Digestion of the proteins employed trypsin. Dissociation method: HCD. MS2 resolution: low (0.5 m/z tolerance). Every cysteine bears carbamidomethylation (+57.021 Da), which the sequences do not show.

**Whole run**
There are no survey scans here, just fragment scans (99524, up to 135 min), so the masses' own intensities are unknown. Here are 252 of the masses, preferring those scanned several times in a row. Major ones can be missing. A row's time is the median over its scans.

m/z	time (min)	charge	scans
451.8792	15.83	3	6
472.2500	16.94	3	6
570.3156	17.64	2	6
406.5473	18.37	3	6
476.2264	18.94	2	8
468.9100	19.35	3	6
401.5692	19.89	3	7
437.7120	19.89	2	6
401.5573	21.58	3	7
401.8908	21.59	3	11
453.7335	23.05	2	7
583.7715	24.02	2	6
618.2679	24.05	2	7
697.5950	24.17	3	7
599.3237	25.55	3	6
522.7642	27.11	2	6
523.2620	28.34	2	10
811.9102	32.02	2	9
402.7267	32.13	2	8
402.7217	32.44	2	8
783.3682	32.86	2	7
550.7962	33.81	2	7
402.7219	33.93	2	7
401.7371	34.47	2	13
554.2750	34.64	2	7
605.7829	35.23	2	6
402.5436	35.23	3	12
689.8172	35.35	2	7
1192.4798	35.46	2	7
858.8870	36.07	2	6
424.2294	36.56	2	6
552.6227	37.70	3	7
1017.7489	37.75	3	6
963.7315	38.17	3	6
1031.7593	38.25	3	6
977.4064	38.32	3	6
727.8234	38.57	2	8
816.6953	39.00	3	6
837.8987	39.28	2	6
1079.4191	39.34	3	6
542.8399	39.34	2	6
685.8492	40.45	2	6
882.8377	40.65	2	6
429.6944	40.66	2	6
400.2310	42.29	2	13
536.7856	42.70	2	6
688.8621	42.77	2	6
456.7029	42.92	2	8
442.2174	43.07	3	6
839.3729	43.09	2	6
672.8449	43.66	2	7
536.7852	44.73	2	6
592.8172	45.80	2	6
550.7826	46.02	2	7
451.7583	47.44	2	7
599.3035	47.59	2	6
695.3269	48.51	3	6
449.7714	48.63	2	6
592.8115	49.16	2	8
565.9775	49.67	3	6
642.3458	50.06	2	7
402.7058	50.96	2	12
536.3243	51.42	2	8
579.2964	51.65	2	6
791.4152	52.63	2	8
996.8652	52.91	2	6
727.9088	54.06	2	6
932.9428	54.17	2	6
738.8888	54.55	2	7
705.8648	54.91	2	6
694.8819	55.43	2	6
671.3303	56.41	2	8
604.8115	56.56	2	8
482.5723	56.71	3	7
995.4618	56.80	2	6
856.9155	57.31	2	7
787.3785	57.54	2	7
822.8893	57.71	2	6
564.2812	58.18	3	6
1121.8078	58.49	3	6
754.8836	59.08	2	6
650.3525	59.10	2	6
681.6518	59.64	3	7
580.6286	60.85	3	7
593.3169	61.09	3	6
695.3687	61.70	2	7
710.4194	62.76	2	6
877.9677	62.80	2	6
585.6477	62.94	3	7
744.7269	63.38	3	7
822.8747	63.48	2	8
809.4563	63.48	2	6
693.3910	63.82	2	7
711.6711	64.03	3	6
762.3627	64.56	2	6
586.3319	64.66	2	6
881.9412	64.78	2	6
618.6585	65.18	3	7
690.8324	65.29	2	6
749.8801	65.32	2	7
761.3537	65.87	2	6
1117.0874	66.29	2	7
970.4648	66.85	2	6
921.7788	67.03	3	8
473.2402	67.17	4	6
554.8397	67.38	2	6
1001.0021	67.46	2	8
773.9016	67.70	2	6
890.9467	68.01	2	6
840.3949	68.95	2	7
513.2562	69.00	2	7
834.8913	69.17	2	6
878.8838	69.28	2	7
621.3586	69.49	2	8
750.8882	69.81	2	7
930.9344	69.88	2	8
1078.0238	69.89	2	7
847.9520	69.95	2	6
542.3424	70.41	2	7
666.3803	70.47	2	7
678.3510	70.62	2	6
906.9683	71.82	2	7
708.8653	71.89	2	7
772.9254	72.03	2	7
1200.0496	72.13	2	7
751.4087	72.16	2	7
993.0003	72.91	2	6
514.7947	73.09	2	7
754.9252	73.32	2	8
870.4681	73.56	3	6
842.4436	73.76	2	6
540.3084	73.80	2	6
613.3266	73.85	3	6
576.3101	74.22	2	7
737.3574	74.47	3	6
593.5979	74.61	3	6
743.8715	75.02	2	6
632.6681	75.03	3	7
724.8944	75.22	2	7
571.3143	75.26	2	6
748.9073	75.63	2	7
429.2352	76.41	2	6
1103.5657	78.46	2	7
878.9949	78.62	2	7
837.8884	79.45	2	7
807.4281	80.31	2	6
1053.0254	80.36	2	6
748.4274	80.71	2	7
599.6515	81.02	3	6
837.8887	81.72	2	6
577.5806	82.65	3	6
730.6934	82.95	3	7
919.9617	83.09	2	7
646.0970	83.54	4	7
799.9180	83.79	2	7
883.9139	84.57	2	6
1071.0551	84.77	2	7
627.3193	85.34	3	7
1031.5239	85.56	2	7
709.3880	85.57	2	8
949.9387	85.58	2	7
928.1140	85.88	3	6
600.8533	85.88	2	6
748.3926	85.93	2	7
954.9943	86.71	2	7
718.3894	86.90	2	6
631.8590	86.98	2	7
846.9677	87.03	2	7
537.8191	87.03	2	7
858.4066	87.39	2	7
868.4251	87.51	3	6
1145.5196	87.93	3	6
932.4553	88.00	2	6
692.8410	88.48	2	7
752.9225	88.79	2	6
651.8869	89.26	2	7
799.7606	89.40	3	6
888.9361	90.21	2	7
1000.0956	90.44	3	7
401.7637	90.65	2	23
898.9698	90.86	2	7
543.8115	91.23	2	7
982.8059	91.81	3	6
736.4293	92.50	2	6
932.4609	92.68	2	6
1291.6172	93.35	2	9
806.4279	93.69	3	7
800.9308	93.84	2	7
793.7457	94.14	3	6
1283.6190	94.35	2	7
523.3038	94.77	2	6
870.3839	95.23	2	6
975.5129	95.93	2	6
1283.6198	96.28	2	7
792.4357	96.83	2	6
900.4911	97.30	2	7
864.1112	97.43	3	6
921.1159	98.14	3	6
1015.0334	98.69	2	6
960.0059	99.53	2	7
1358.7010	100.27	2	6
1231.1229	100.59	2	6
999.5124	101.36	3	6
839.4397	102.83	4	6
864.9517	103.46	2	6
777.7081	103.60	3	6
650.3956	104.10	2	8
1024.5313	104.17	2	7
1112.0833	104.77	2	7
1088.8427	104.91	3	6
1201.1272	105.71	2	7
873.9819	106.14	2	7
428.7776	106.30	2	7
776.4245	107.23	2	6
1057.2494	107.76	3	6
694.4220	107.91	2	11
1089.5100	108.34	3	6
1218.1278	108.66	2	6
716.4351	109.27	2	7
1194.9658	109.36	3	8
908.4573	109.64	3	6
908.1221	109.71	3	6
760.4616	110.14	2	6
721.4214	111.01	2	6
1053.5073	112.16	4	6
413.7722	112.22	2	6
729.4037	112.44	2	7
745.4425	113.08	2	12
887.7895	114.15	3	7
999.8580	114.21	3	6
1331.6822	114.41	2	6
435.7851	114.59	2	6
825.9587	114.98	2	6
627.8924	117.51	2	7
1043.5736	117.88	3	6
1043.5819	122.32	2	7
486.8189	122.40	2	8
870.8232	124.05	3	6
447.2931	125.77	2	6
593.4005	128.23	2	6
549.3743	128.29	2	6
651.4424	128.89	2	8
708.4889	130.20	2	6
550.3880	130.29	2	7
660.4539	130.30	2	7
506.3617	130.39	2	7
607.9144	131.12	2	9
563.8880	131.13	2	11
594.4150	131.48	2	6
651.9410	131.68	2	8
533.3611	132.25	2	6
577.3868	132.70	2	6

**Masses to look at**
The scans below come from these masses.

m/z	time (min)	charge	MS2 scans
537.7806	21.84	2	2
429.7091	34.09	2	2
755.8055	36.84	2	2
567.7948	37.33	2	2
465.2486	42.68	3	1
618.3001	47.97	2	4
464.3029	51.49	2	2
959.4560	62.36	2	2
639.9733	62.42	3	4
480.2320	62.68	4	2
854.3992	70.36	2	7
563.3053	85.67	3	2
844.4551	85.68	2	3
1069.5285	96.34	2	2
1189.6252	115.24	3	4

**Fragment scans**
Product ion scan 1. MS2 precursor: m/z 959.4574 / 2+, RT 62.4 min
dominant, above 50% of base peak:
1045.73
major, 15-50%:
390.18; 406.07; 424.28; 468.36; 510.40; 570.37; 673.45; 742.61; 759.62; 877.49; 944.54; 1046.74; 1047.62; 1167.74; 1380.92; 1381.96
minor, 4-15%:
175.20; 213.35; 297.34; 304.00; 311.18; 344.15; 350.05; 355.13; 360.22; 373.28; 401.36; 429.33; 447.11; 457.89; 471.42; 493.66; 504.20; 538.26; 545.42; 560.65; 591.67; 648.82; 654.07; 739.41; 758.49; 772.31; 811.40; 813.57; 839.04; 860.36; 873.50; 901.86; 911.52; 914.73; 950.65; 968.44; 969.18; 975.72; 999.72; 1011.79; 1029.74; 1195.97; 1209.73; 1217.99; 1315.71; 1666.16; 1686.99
Match: DHDVAGEHLAAALEEQGR
Probability correct: 0.90
Explained peaks: 175.20 y1, 360.22 y3, 873.50 y8, 944.54 y9, 1380.92 y13, 1666.16 y16, 538.26 b5, 1045.73 b10, 1686.99 b16, 471.42 y4-H2O, 510.40 a5, 950.65 p-H2O^2+, 1046.74 b10 M+1, 1381.96 y13 M+1

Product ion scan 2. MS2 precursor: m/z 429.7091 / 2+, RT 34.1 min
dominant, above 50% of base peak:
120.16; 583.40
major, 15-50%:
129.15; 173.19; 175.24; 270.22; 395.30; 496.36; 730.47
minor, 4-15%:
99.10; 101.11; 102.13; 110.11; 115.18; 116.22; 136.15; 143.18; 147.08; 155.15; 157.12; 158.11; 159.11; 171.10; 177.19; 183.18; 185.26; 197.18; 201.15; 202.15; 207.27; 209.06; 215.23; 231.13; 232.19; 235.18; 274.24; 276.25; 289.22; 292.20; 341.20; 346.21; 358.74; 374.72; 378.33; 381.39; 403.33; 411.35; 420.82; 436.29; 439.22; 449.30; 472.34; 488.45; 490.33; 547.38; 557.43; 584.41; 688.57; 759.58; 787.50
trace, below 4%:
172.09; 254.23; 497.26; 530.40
Match: AGFSTYGR
Probability correct: 0.99
Explained peaks: 175.24 y1, 232.19 y2, 395.30 y3, 496.36 y4, 583.40 y5, 730.47 y6, 787.50 y7, 129.15 b2, 276.25 b3, 215.23 y2-NH3, 378.33 y3-NH3, 101.11 a2, 436.29 a5, 420.82 p-H2O^2+, 120.16 Imm-F, 136.15 Imm-Y, 497.26 y4 M+1, 584.41 y5 M+1

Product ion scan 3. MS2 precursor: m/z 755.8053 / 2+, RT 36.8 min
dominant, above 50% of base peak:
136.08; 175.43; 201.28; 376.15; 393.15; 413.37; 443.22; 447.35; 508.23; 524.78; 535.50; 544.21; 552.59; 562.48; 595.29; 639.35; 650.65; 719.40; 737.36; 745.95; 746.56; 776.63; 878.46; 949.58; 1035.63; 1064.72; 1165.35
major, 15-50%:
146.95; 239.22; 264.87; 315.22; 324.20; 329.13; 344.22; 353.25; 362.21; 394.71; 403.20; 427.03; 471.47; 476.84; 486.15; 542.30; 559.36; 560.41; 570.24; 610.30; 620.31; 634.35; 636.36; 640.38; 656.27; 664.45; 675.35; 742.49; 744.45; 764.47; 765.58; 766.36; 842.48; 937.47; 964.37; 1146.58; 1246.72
Match: (pyro)-QAYTDANNDGTSDR
Probability correct: 0.99
Explained peaks: 175.43 y1, 535.50 y5, 650.65 y6, 764.47 y7, 878.46 y8, 949.58 y9, 1064.72 y10, 447.35 b4, 562.48 b5, 136.08 Imm-Y

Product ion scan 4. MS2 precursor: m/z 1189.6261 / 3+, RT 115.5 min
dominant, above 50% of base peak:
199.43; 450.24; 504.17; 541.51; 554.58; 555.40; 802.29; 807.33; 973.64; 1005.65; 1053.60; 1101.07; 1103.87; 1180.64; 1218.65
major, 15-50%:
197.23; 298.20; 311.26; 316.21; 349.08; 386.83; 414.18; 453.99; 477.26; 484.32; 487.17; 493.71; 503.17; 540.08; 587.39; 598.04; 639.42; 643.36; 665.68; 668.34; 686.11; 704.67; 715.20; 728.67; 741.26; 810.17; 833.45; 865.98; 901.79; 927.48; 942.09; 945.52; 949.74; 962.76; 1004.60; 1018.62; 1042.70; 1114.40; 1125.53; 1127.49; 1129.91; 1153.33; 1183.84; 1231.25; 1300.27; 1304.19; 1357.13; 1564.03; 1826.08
Match: VNTIEERPGGAANVAM(ox)NIASLGANARLVGLTGIDDA
Probability correct: 0.55
Explained peaks: 973.64 y10, 1004.60 y31^3+, 1053.60 b10, 927.48 b18^2+, 1127.49 b23^2+, 1129.91 y23^2+ or y11, 1183.84 p-H2O^3+

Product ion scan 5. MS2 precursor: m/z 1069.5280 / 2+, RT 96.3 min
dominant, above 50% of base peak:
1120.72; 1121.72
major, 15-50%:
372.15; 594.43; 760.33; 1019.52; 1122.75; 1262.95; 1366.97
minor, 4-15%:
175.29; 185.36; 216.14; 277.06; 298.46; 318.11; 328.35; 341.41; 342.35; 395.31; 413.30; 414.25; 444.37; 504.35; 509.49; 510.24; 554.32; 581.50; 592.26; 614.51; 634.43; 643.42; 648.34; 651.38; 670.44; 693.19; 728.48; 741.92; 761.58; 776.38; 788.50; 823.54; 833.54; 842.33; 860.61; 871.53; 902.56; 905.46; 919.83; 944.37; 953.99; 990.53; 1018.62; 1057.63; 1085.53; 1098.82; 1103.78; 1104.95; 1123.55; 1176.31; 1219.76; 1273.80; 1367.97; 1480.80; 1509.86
Match: GGTLDTNLFVPGGSLDAAGYGR
Probability correct: 0.90
Explained peaks: 175.29 y1, 395.31 y3, 594.43 y6, 1120.72 y12, 1219.76 y13, 216.14 b3, 444.37 b5, 1018.62 b10, 902.56 b9-NH3, 1121.72 y12 M+1

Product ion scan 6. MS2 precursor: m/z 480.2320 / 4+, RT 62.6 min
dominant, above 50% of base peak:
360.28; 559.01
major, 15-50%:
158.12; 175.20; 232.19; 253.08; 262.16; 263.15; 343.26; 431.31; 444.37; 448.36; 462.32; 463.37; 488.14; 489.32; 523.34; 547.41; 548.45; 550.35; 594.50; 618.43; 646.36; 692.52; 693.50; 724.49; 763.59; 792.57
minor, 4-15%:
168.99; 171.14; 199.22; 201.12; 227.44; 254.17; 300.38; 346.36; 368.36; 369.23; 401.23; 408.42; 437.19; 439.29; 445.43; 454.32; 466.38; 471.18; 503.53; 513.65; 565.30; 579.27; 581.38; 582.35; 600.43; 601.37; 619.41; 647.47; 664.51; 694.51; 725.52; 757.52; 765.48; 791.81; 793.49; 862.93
Match: DHDVAGEHLAAALEEQGR
Probability correct: 0.99
Explained peaks: 175.20 y1, 232.19 y2, 360.28 y3, 489.32 y4, 618.43 y5, 253.08 b2, 431.31 b8^2+, 523.34 b10^2+, 559.01 b11^2+, 594.50 b12^2+, 158.12 y1-NH3, 343.26 y3-NH3, 601.37 y5-NH3, 439.29 a4, 619.41 y5 M+1

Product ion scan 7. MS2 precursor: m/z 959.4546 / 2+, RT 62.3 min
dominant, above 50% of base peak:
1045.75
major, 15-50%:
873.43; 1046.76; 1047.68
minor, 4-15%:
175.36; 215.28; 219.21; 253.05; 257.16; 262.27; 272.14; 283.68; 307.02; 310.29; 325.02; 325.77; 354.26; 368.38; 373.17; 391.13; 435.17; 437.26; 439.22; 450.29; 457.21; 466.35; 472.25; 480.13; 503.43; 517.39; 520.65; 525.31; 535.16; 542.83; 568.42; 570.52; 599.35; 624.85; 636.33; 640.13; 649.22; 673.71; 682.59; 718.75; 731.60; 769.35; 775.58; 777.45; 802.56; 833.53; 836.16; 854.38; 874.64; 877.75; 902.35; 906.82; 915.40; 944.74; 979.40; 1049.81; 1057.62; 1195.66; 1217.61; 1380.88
Same precursor as scan 1 and at about the same time. The peaks in common include that scan's b10, y1, y8, y9 and y13.
Match: DHDVAGEHLAAALEEQGR
Probability correct: 0.99
Explained peaks: 175.36 y1, 731.60 y6, 802.56 y7, 873.43 y8, 944.74 y9, 1057.62 y10, 1380.88 y13, 902.35 y17^2+, 253.05 b2, 368.38 b3, 1045.75 b10, 215.28 y2-NH3, 439.22 a4, 1046.76 b10 M+1

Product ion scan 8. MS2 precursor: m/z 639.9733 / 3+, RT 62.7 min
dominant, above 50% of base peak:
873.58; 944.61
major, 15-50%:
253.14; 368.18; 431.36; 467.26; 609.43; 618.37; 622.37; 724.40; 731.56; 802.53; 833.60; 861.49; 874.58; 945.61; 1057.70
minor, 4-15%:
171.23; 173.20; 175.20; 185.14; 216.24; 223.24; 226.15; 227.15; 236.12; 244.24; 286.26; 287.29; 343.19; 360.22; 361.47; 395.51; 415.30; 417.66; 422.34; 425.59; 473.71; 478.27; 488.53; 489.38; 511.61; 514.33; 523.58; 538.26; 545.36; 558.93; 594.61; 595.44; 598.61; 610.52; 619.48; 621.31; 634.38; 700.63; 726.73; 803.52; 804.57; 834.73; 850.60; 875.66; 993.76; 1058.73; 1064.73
The same neutral mass as scan 6, in a different charge state and at about the same time. Recurring here: scan 6's b8^2+, b10^2+, b11^2+, b12^2+, y1, y3, y4 and y5.
Match: DHDVAGEHLAAALEEQGR
Probability correct: 0.99
Explained peaks: 175.20 y1, 360.22 y3, 489.38 y4, 618.37 y5, 731.56 y6, 802.53 y7, 873.58 y8, 944.61 y9, 1057.70 y10, 726.73 y14^2+, 833.60 y16^2+, 253.14 b2, 368.18 b3, 467.26 b4, 538.26 b5, 724.40 b7, 861.49 b8, 431.36 b8^2+, 523.58 b10^2+, 558.93 b11^2+, 594.61 b12^2+, 634.38 p-H2O^3+, 619.48 y5 M+1, 803.52 y7 M+1, 874.58 y8 M+1, 945.61 y9 M+1, 1058.73 y10 M+1

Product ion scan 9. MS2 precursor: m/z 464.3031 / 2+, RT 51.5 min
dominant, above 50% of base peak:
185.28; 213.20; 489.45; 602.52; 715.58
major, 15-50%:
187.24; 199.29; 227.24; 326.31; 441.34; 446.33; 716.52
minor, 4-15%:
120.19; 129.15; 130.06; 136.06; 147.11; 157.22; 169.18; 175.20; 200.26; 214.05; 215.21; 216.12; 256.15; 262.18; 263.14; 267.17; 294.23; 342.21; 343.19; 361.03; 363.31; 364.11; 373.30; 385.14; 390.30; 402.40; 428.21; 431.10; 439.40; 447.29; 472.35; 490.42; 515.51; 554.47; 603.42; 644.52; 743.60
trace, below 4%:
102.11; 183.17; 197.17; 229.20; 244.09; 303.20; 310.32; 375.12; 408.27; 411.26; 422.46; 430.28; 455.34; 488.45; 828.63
Match: VILIVSQR
Probability correct: 0.99
Explained peaks: 175.20 y1, 303.20 y2, 390.30 y3, 489.45 y4, 602.52 y5, 715.58 y6, 828.63 y7, 213.20 b2, 326.31 b3, 439.40 b4, 157.22 y1-H2O, 373.30 y3-NH3, 472.35 y4-NH3, 185.28 a2, 490.42 y4 M+1, 603.42 y5 M+1, 716.52 y6 M+1

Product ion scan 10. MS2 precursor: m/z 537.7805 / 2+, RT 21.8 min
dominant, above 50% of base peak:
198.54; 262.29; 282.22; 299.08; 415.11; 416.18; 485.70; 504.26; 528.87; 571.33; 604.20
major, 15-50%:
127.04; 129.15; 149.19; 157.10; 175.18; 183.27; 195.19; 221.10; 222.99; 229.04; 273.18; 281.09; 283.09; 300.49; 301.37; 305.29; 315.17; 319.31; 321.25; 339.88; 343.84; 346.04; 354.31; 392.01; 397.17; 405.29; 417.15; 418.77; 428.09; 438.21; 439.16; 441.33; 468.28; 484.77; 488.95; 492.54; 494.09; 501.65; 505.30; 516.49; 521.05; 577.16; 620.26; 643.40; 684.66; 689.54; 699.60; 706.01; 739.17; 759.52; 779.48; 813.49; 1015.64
Match: RVEADIESR
Probability correct: 0.98
Explained peaks: 175.18 y1, 262.29 y2, 504.26 y4, 346.04 y6^2+, 571.33 b5, 813.49 b7, 157.10 y1-H2O, 438.21 b4-H2O, 439.16 b4-NH3, 129.15 a1, 528.87 p-H2O^2+, 505.30 y4 M+1

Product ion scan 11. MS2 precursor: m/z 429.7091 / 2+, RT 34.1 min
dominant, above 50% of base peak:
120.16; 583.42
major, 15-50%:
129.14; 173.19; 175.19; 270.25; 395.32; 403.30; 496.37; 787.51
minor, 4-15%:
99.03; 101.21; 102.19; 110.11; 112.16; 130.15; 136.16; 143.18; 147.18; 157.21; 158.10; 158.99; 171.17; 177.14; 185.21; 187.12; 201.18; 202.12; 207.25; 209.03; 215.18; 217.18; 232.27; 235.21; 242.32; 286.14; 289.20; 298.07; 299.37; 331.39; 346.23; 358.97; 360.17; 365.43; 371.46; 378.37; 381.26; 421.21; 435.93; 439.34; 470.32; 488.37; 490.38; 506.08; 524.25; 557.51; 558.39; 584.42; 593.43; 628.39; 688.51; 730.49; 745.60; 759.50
Same precursor as scan 2 and at about the same time. The peaks in common include that scan's b2, y1, y2, y3, y4, y5, y6 and y7.
Match: AGFSTYGR
Probability correct: 0.99
Explained peaks: 175.19 y1, 232.27 y2, 395.32 y3, 496.37 y4, 583.42 y5, 730.49 y6, 787.51 y7, 129.14 b2, 157.21 y1-H2O, 158.10 y1-NH3, 215.18 y2-NH3, 378.37 y3-NH3, 101.21 a2, 120.16 Imm-F, 136.16 Imm-Y, 584.42 y5 M+1

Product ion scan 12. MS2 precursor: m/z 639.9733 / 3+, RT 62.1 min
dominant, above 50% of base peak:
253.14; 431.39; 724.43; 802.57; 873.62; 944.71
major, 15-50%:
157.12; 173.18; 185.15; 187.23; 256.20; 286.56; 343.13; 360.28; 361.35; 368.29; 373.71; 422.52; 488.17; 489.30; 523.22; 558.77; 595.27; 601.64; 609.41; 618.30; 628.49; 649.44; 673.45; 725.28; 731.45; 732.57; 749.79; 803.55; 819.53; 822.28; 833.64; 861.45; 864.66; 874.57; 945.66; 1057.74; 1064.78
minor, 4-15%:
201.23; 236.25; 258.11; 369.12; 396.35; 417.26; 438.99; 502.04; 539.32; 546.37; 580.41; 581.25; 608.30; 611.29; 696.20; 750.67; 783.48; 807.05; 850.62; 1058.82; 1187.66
The same precursor as scan 8. Shared peaks include that scan's y3, y5, y6, y7, y8, y9, y10 and y16^2+.
Match: DHDVAGEHLAAALEEQGR
Probability correct: 0.99
Explained peaks: 360.28 y3, 618.30 y5, 731.45 y6, 802.57 y7, 873.62 y8, 944.71 y9, 1057.74 y10, 833.64 y16^2+, 253.14 b2, 368.29 b3, 595.27 b6, 724.43 b7, 861.45 b8, 431.39 b8^2+, 488.17 b9^2+, 523.22 b10^2+, 558.77 b11^2+, 1187.66 b12, 157.12 y1-H2O, 725.28 b7 M+1, 732.57 y6 M+1, 803.55 y7 M+1, 874.57 y8 M+1, 945.66 y9 M+1, 1058.82 y10 M+1

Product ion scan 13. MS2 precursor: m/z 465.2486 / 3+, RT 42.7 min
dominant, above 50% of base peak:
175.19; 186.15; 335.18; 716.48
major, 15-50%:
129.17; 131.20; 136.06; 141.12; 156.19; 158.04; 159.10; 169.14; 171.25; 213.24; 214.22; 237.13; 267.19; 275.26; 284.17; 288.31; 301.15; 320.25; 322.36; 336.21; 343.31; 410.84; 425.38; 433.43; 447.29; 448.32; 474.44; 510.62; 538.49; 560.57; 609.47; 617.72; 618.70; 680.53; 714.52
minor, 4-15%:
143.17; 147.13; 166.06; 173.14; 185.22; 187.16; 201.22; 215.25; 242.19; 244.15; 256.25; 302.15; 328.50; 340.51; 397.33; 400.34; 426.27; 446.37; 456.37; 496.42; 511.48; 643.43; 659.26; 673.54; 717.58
Match: YHVENAAALHLR
Probability correct: 0.99
Explained peaks: 175.19 y1, 288.31 y2, 425.38 y3, 538.49 y4, 609.47 y5, 680.53 y6, 433.43 y8^2+, 301.15 b2, 400.34 b3, 643.43 b5, 322.36 b5^2+, 426.27 y3 M+1

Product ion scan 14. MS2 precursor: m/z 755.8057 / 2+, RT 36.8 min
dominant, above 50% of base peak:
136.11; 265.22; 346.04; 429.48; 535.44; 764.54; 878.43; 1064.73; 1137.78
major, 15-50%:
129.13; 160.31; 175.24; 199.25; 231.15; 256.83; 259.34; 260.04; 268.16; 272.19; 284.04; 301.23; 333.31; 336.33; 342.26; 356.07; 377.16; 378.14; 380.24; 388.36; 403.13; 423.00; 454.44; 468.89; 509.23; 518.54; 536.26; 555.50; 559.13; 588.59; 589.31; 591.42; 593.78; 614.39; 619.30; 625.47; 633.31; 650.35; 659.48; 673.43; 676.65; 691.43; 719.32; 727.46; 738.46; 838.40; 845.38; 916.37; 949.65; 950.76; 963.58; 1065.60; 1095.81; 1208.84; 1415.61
The same precursor as scan 3 and at about the same time. Recurring here: scan 3's y1, y5, y6, y7, y8, y9 and y10.
Match: (pyro)-QAYTDANNDGTSDR
Probability correct: 0.99
Explained peaks: 175.24 y1, 377.16 y3, 535.44 y5, 650.35 y6, 764.54 y7, 878.43 y8, 949.65 y9, 1064.73 y10, 633.31 b6, 429.48 b4-H2O, 136.11 Imm-Y, 536.26 y5 M+1, 950.76 y9 M+1, 1065.60 y10 M+1

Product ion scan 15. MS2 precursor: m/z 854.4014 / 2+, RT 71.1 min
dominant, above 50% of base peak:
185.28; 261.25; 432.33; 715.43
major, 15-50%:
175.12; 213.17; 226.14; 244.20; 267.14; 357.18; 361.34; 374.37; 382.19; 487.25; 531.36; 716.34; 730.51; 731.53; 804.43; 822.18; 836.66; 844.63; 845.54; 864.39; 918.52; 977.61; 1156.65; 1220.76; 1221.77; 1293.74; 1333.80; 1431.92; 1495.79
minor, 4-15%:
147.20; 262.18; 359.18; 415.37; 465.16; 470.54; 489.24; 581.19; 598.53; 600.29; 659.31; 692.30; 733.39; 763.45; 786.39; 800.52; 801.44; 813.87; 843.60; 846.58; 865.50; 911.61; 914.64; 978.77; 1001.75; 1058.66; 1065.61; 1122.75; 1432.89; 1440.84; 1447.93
Match: HEDM(ox)YTAINELINK via the M+1 peak
Probability correct: 0.85
Explained peaks: 147.20 y1, 261.25 y2, 374.37 y3, 487.25 y4, 730.51 y6, 843.60 y7, 914.64 y8, 1440.84 y12, 267.14 b2, 382.19 b3, 692.30 b5, 864.39 b7, 977.61 b8, 1220.76 b10, 1333.80 b11, 244.20 y2-NH3, 598.53 y5-H2O, 978.77 b8 M+1, 1221.77 b10 M+1

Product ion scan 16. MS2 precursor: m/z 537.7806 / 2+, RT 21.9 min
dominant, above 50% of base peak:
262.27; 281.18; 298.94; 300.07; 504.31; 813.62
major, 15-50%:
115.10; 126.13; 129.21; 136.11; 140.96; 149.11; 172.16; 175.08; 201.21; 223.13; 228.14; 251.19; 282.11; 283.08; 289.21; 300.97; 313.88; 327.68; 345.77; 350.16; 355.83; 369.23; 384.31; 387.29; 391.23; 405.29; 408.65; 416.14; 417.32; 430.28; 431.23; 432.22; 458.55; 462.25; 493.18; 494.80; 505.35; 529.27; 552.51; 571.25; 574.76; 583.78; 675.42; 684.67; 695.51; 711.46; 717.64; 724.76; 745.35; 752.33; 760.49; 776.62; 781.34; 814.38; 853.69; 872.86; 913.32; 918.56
Same precursor as scan 10 and at about the same time. The peaks in common include that scan's b5, b7, y1, y2, y4 and y6^2+.
Match: RVEADIESR
Probability correct: 0.98
Explained peaks: 175.08 y1, 262.27 y2, 391.23 y3, 504.31 y4, 345.77 y6^2+, 918.56 y8, 571.25 b5, 684.67 b6, 813.62 b7, 129.21 a1, 228.14 a2

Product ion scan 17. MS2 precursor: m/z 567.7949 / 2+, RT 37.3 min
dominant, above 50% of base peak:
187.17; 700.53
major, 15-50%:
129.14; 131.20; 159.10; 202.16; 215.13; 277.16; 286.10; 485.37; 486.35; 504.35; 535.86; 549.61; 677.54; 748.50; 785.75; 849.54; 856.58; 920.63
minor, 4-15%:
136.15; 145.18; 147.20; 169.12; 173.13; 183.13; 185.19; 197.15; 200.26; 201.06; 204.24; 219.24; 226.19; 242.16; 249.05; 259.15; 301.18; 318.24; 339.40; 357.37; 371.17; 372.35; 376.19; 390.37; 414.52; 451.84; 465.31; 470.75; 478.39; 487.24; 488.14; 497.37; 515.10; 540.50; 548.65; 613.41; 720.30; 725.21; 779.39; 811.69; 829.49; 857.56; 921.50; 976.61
Match: DVATAQAM(ox)LAK
Probability correct: 0.99
Explained peaks: 147.20 y1, 478.39 y4, 677.54 y6, 339.40 y6^2+, 748.50 y7, 849.54 y8, 920.63 y9, 215.13 b2, 286.10 b3, 129.14 y1-H2O, 200.26 y2-H2O, 197.15 b2-H2O, 187.17 a2, 921.50 y9 M+1

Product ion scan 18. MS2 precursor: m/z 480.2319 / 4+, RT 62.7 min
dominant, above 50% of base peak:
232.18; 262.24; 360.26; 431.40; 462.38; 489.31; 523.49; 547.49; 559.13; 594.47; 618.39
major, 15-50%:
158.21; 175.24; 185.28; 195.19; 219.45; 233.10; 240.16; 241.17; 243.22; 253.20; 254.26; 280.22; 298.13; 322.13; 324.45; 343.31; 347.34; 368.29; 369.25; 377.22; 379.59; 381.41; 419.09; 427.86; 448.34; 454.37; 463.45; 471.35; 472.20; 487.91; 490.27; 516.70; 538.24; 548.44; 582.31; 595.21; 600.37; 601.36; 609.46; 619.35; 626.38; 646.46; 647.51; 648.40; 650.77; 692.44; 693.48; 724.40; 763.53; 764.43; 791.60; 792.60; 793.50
The same precursor as scan 6 and at about the same time. Recurring here: that scan's b10^2+, b11^2+, b12^2+, y1, y2, y3, y4 and y5.
Match: DHDVAGEHLAAALEEQGR
Probability correct: 0.99
Explained peaks: 175.24 y1, 232.18 y2, 360.26 y3, 489.31 y4, 618.39 y5, 253.20 b2, 368.29 b3, 538.24 b5, 724.40 b7, 431.40 b8^2+, 487.91 b9^2+, 523.49 b10^2+, 559.13 b11^2+, 594.47 b12^2+, 582.31 b17^3+, 158.21 y1-NH3, 471.35 y4-H2O, 600.37 y5-H2O, 490.27 y4 M+1, 619.35 y5 M+1

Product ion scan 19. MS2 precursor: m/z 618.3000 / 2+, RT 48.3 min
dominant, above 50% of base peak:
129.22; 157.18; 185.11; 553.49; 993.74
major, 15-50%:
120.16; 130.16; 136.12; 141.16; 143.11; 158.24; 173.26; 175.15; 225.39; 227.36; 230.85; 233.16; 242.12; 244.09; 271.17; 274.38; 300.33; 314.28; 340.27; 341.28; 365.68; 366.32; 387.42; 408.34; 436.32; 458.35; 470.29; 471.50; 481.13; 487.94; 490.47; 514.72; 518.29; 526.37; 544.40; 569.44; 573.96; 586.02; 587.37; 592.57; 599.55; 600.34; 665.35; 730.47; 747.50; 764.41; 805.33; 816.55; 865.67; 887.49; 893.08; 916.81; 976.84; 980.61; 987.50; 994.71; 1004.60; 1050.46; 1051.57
Match: AIASEVM(ox)DEVR
Probability correct: 0.99
Explained peaks: 175.15 y1, 274.38 y2, 518.29 y4, 665.35 y5, 764.41 y6, 980.61 y8, 1051.57 y9, 526.37 y9^2+, 185.11 b2, 157.18 a2

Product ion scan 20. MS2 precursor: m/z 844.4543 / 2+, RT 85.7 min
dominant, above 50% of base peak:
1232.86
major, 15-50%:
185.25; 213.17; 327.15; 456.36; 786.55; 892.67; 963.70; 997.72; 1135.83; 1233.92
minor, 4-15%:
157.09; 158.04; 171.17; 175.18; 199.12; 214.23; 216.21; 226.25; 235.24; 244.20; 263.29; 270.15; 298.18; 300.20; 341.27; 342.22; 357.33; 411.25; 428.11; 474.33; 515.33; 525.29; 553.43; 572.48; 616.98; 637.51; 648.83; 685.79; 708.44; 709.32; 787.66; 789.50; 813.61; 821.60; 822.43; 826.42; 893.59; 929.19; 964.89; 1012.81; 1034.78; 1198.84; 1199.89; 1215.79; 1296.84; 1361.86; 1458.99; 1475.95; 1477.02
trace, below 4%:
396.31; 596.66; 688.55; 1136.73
Match: VINEPTAAALAYGLER
Probability correct: 0.99
Explained peaks: 175.18 y1, 474.33 y4, 821.60 y7, 892.67 y8, 963.70 y9, 1034.78 y10, 1135.83 y11, 1232.86 y12, 616.98 y12^2+, 1361.86 y13, 1475.95 y14, 213.17 b2, 456.36 b4, 553.43 b5, 1215.79 y12-NH3, 185.25 a2, 637.51 y5 or b6-NH3, 708.44 y6 or b7-NH3, 822.43 y7 M+1, 893.59 y8 M+1, 964.89 y9 M+1, 1136.73 y11 M+1, 1233.92 y12 M+1, 1477.02 y14 M+1

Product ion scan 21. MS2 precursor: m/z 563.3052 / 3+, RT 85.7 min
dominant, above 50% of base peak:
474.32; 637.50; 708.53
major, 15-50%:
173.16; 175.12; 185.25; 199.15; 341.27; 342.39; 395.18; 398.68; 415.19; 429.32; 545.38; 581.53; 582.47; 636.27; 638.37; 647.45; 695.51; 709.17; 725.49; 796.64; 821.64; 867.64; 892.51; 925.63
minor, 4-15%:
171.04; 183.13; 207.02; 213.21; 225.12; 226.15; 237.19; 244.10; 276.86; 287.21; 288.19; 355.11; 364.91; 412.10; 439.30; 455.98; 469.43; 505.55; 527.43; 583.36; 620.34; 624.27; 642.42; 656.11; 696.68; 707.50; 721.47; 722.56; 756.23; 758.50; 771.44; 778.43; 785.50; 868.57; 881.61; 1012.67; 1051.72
The same neutral mass as scan 20, in a different charge state and at about the same time. Shared peaks include scan 20's b2, y1, y4 and y7.
Match: VINEPTAAALAYGLER
Probability correct: 0.99
Explained peaks: 175.12 y1, 474.32 y4, 637.50 y5, 708.53 y6, 821.64 y7, 213.21 b2, 725.49 b7, 796.64 b8, 867.64 b9, 1051.72 b11, 707.50 b7-H2O, 185.25 a2, 638.37 y5 M+1, 868.57 b9 M+1

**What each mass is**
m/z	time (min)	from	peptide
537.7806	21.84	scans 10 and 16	RVEADIESR
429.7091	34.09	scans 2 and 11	AGFSTYGR
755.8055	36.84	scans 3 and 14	(pyro)-QAYTDANNDGTSDR
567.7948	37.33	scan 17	DVATAQAM(ox)LAK
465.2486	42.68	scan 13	YHVENAAALHLR
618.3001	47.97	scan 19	AIASEVM(ox)DEVR
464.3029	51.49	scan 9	VILIVSQR
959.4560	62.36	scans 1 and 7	DHDVAGEHLAAALEEQGR
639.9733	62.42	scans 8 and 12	DHDVAGEHLAAALEEQGR
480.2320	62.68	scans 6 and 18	DHDVAGEHLAAALEEQGR
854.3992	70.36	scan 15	HEDM(ox)YTAINELINK via the M+1 peak
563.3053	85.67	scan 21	VINEPTAAALAYGLER
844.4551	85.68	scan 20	VINEPTAAALAYGLER
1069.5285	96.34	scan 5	GGTLDTNLFVPGGSLDAAGYGR
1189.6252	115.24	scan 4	VNTIEERPGGAANVAM(ox)NIASLGANARLVGLTGIDDA (uncertain)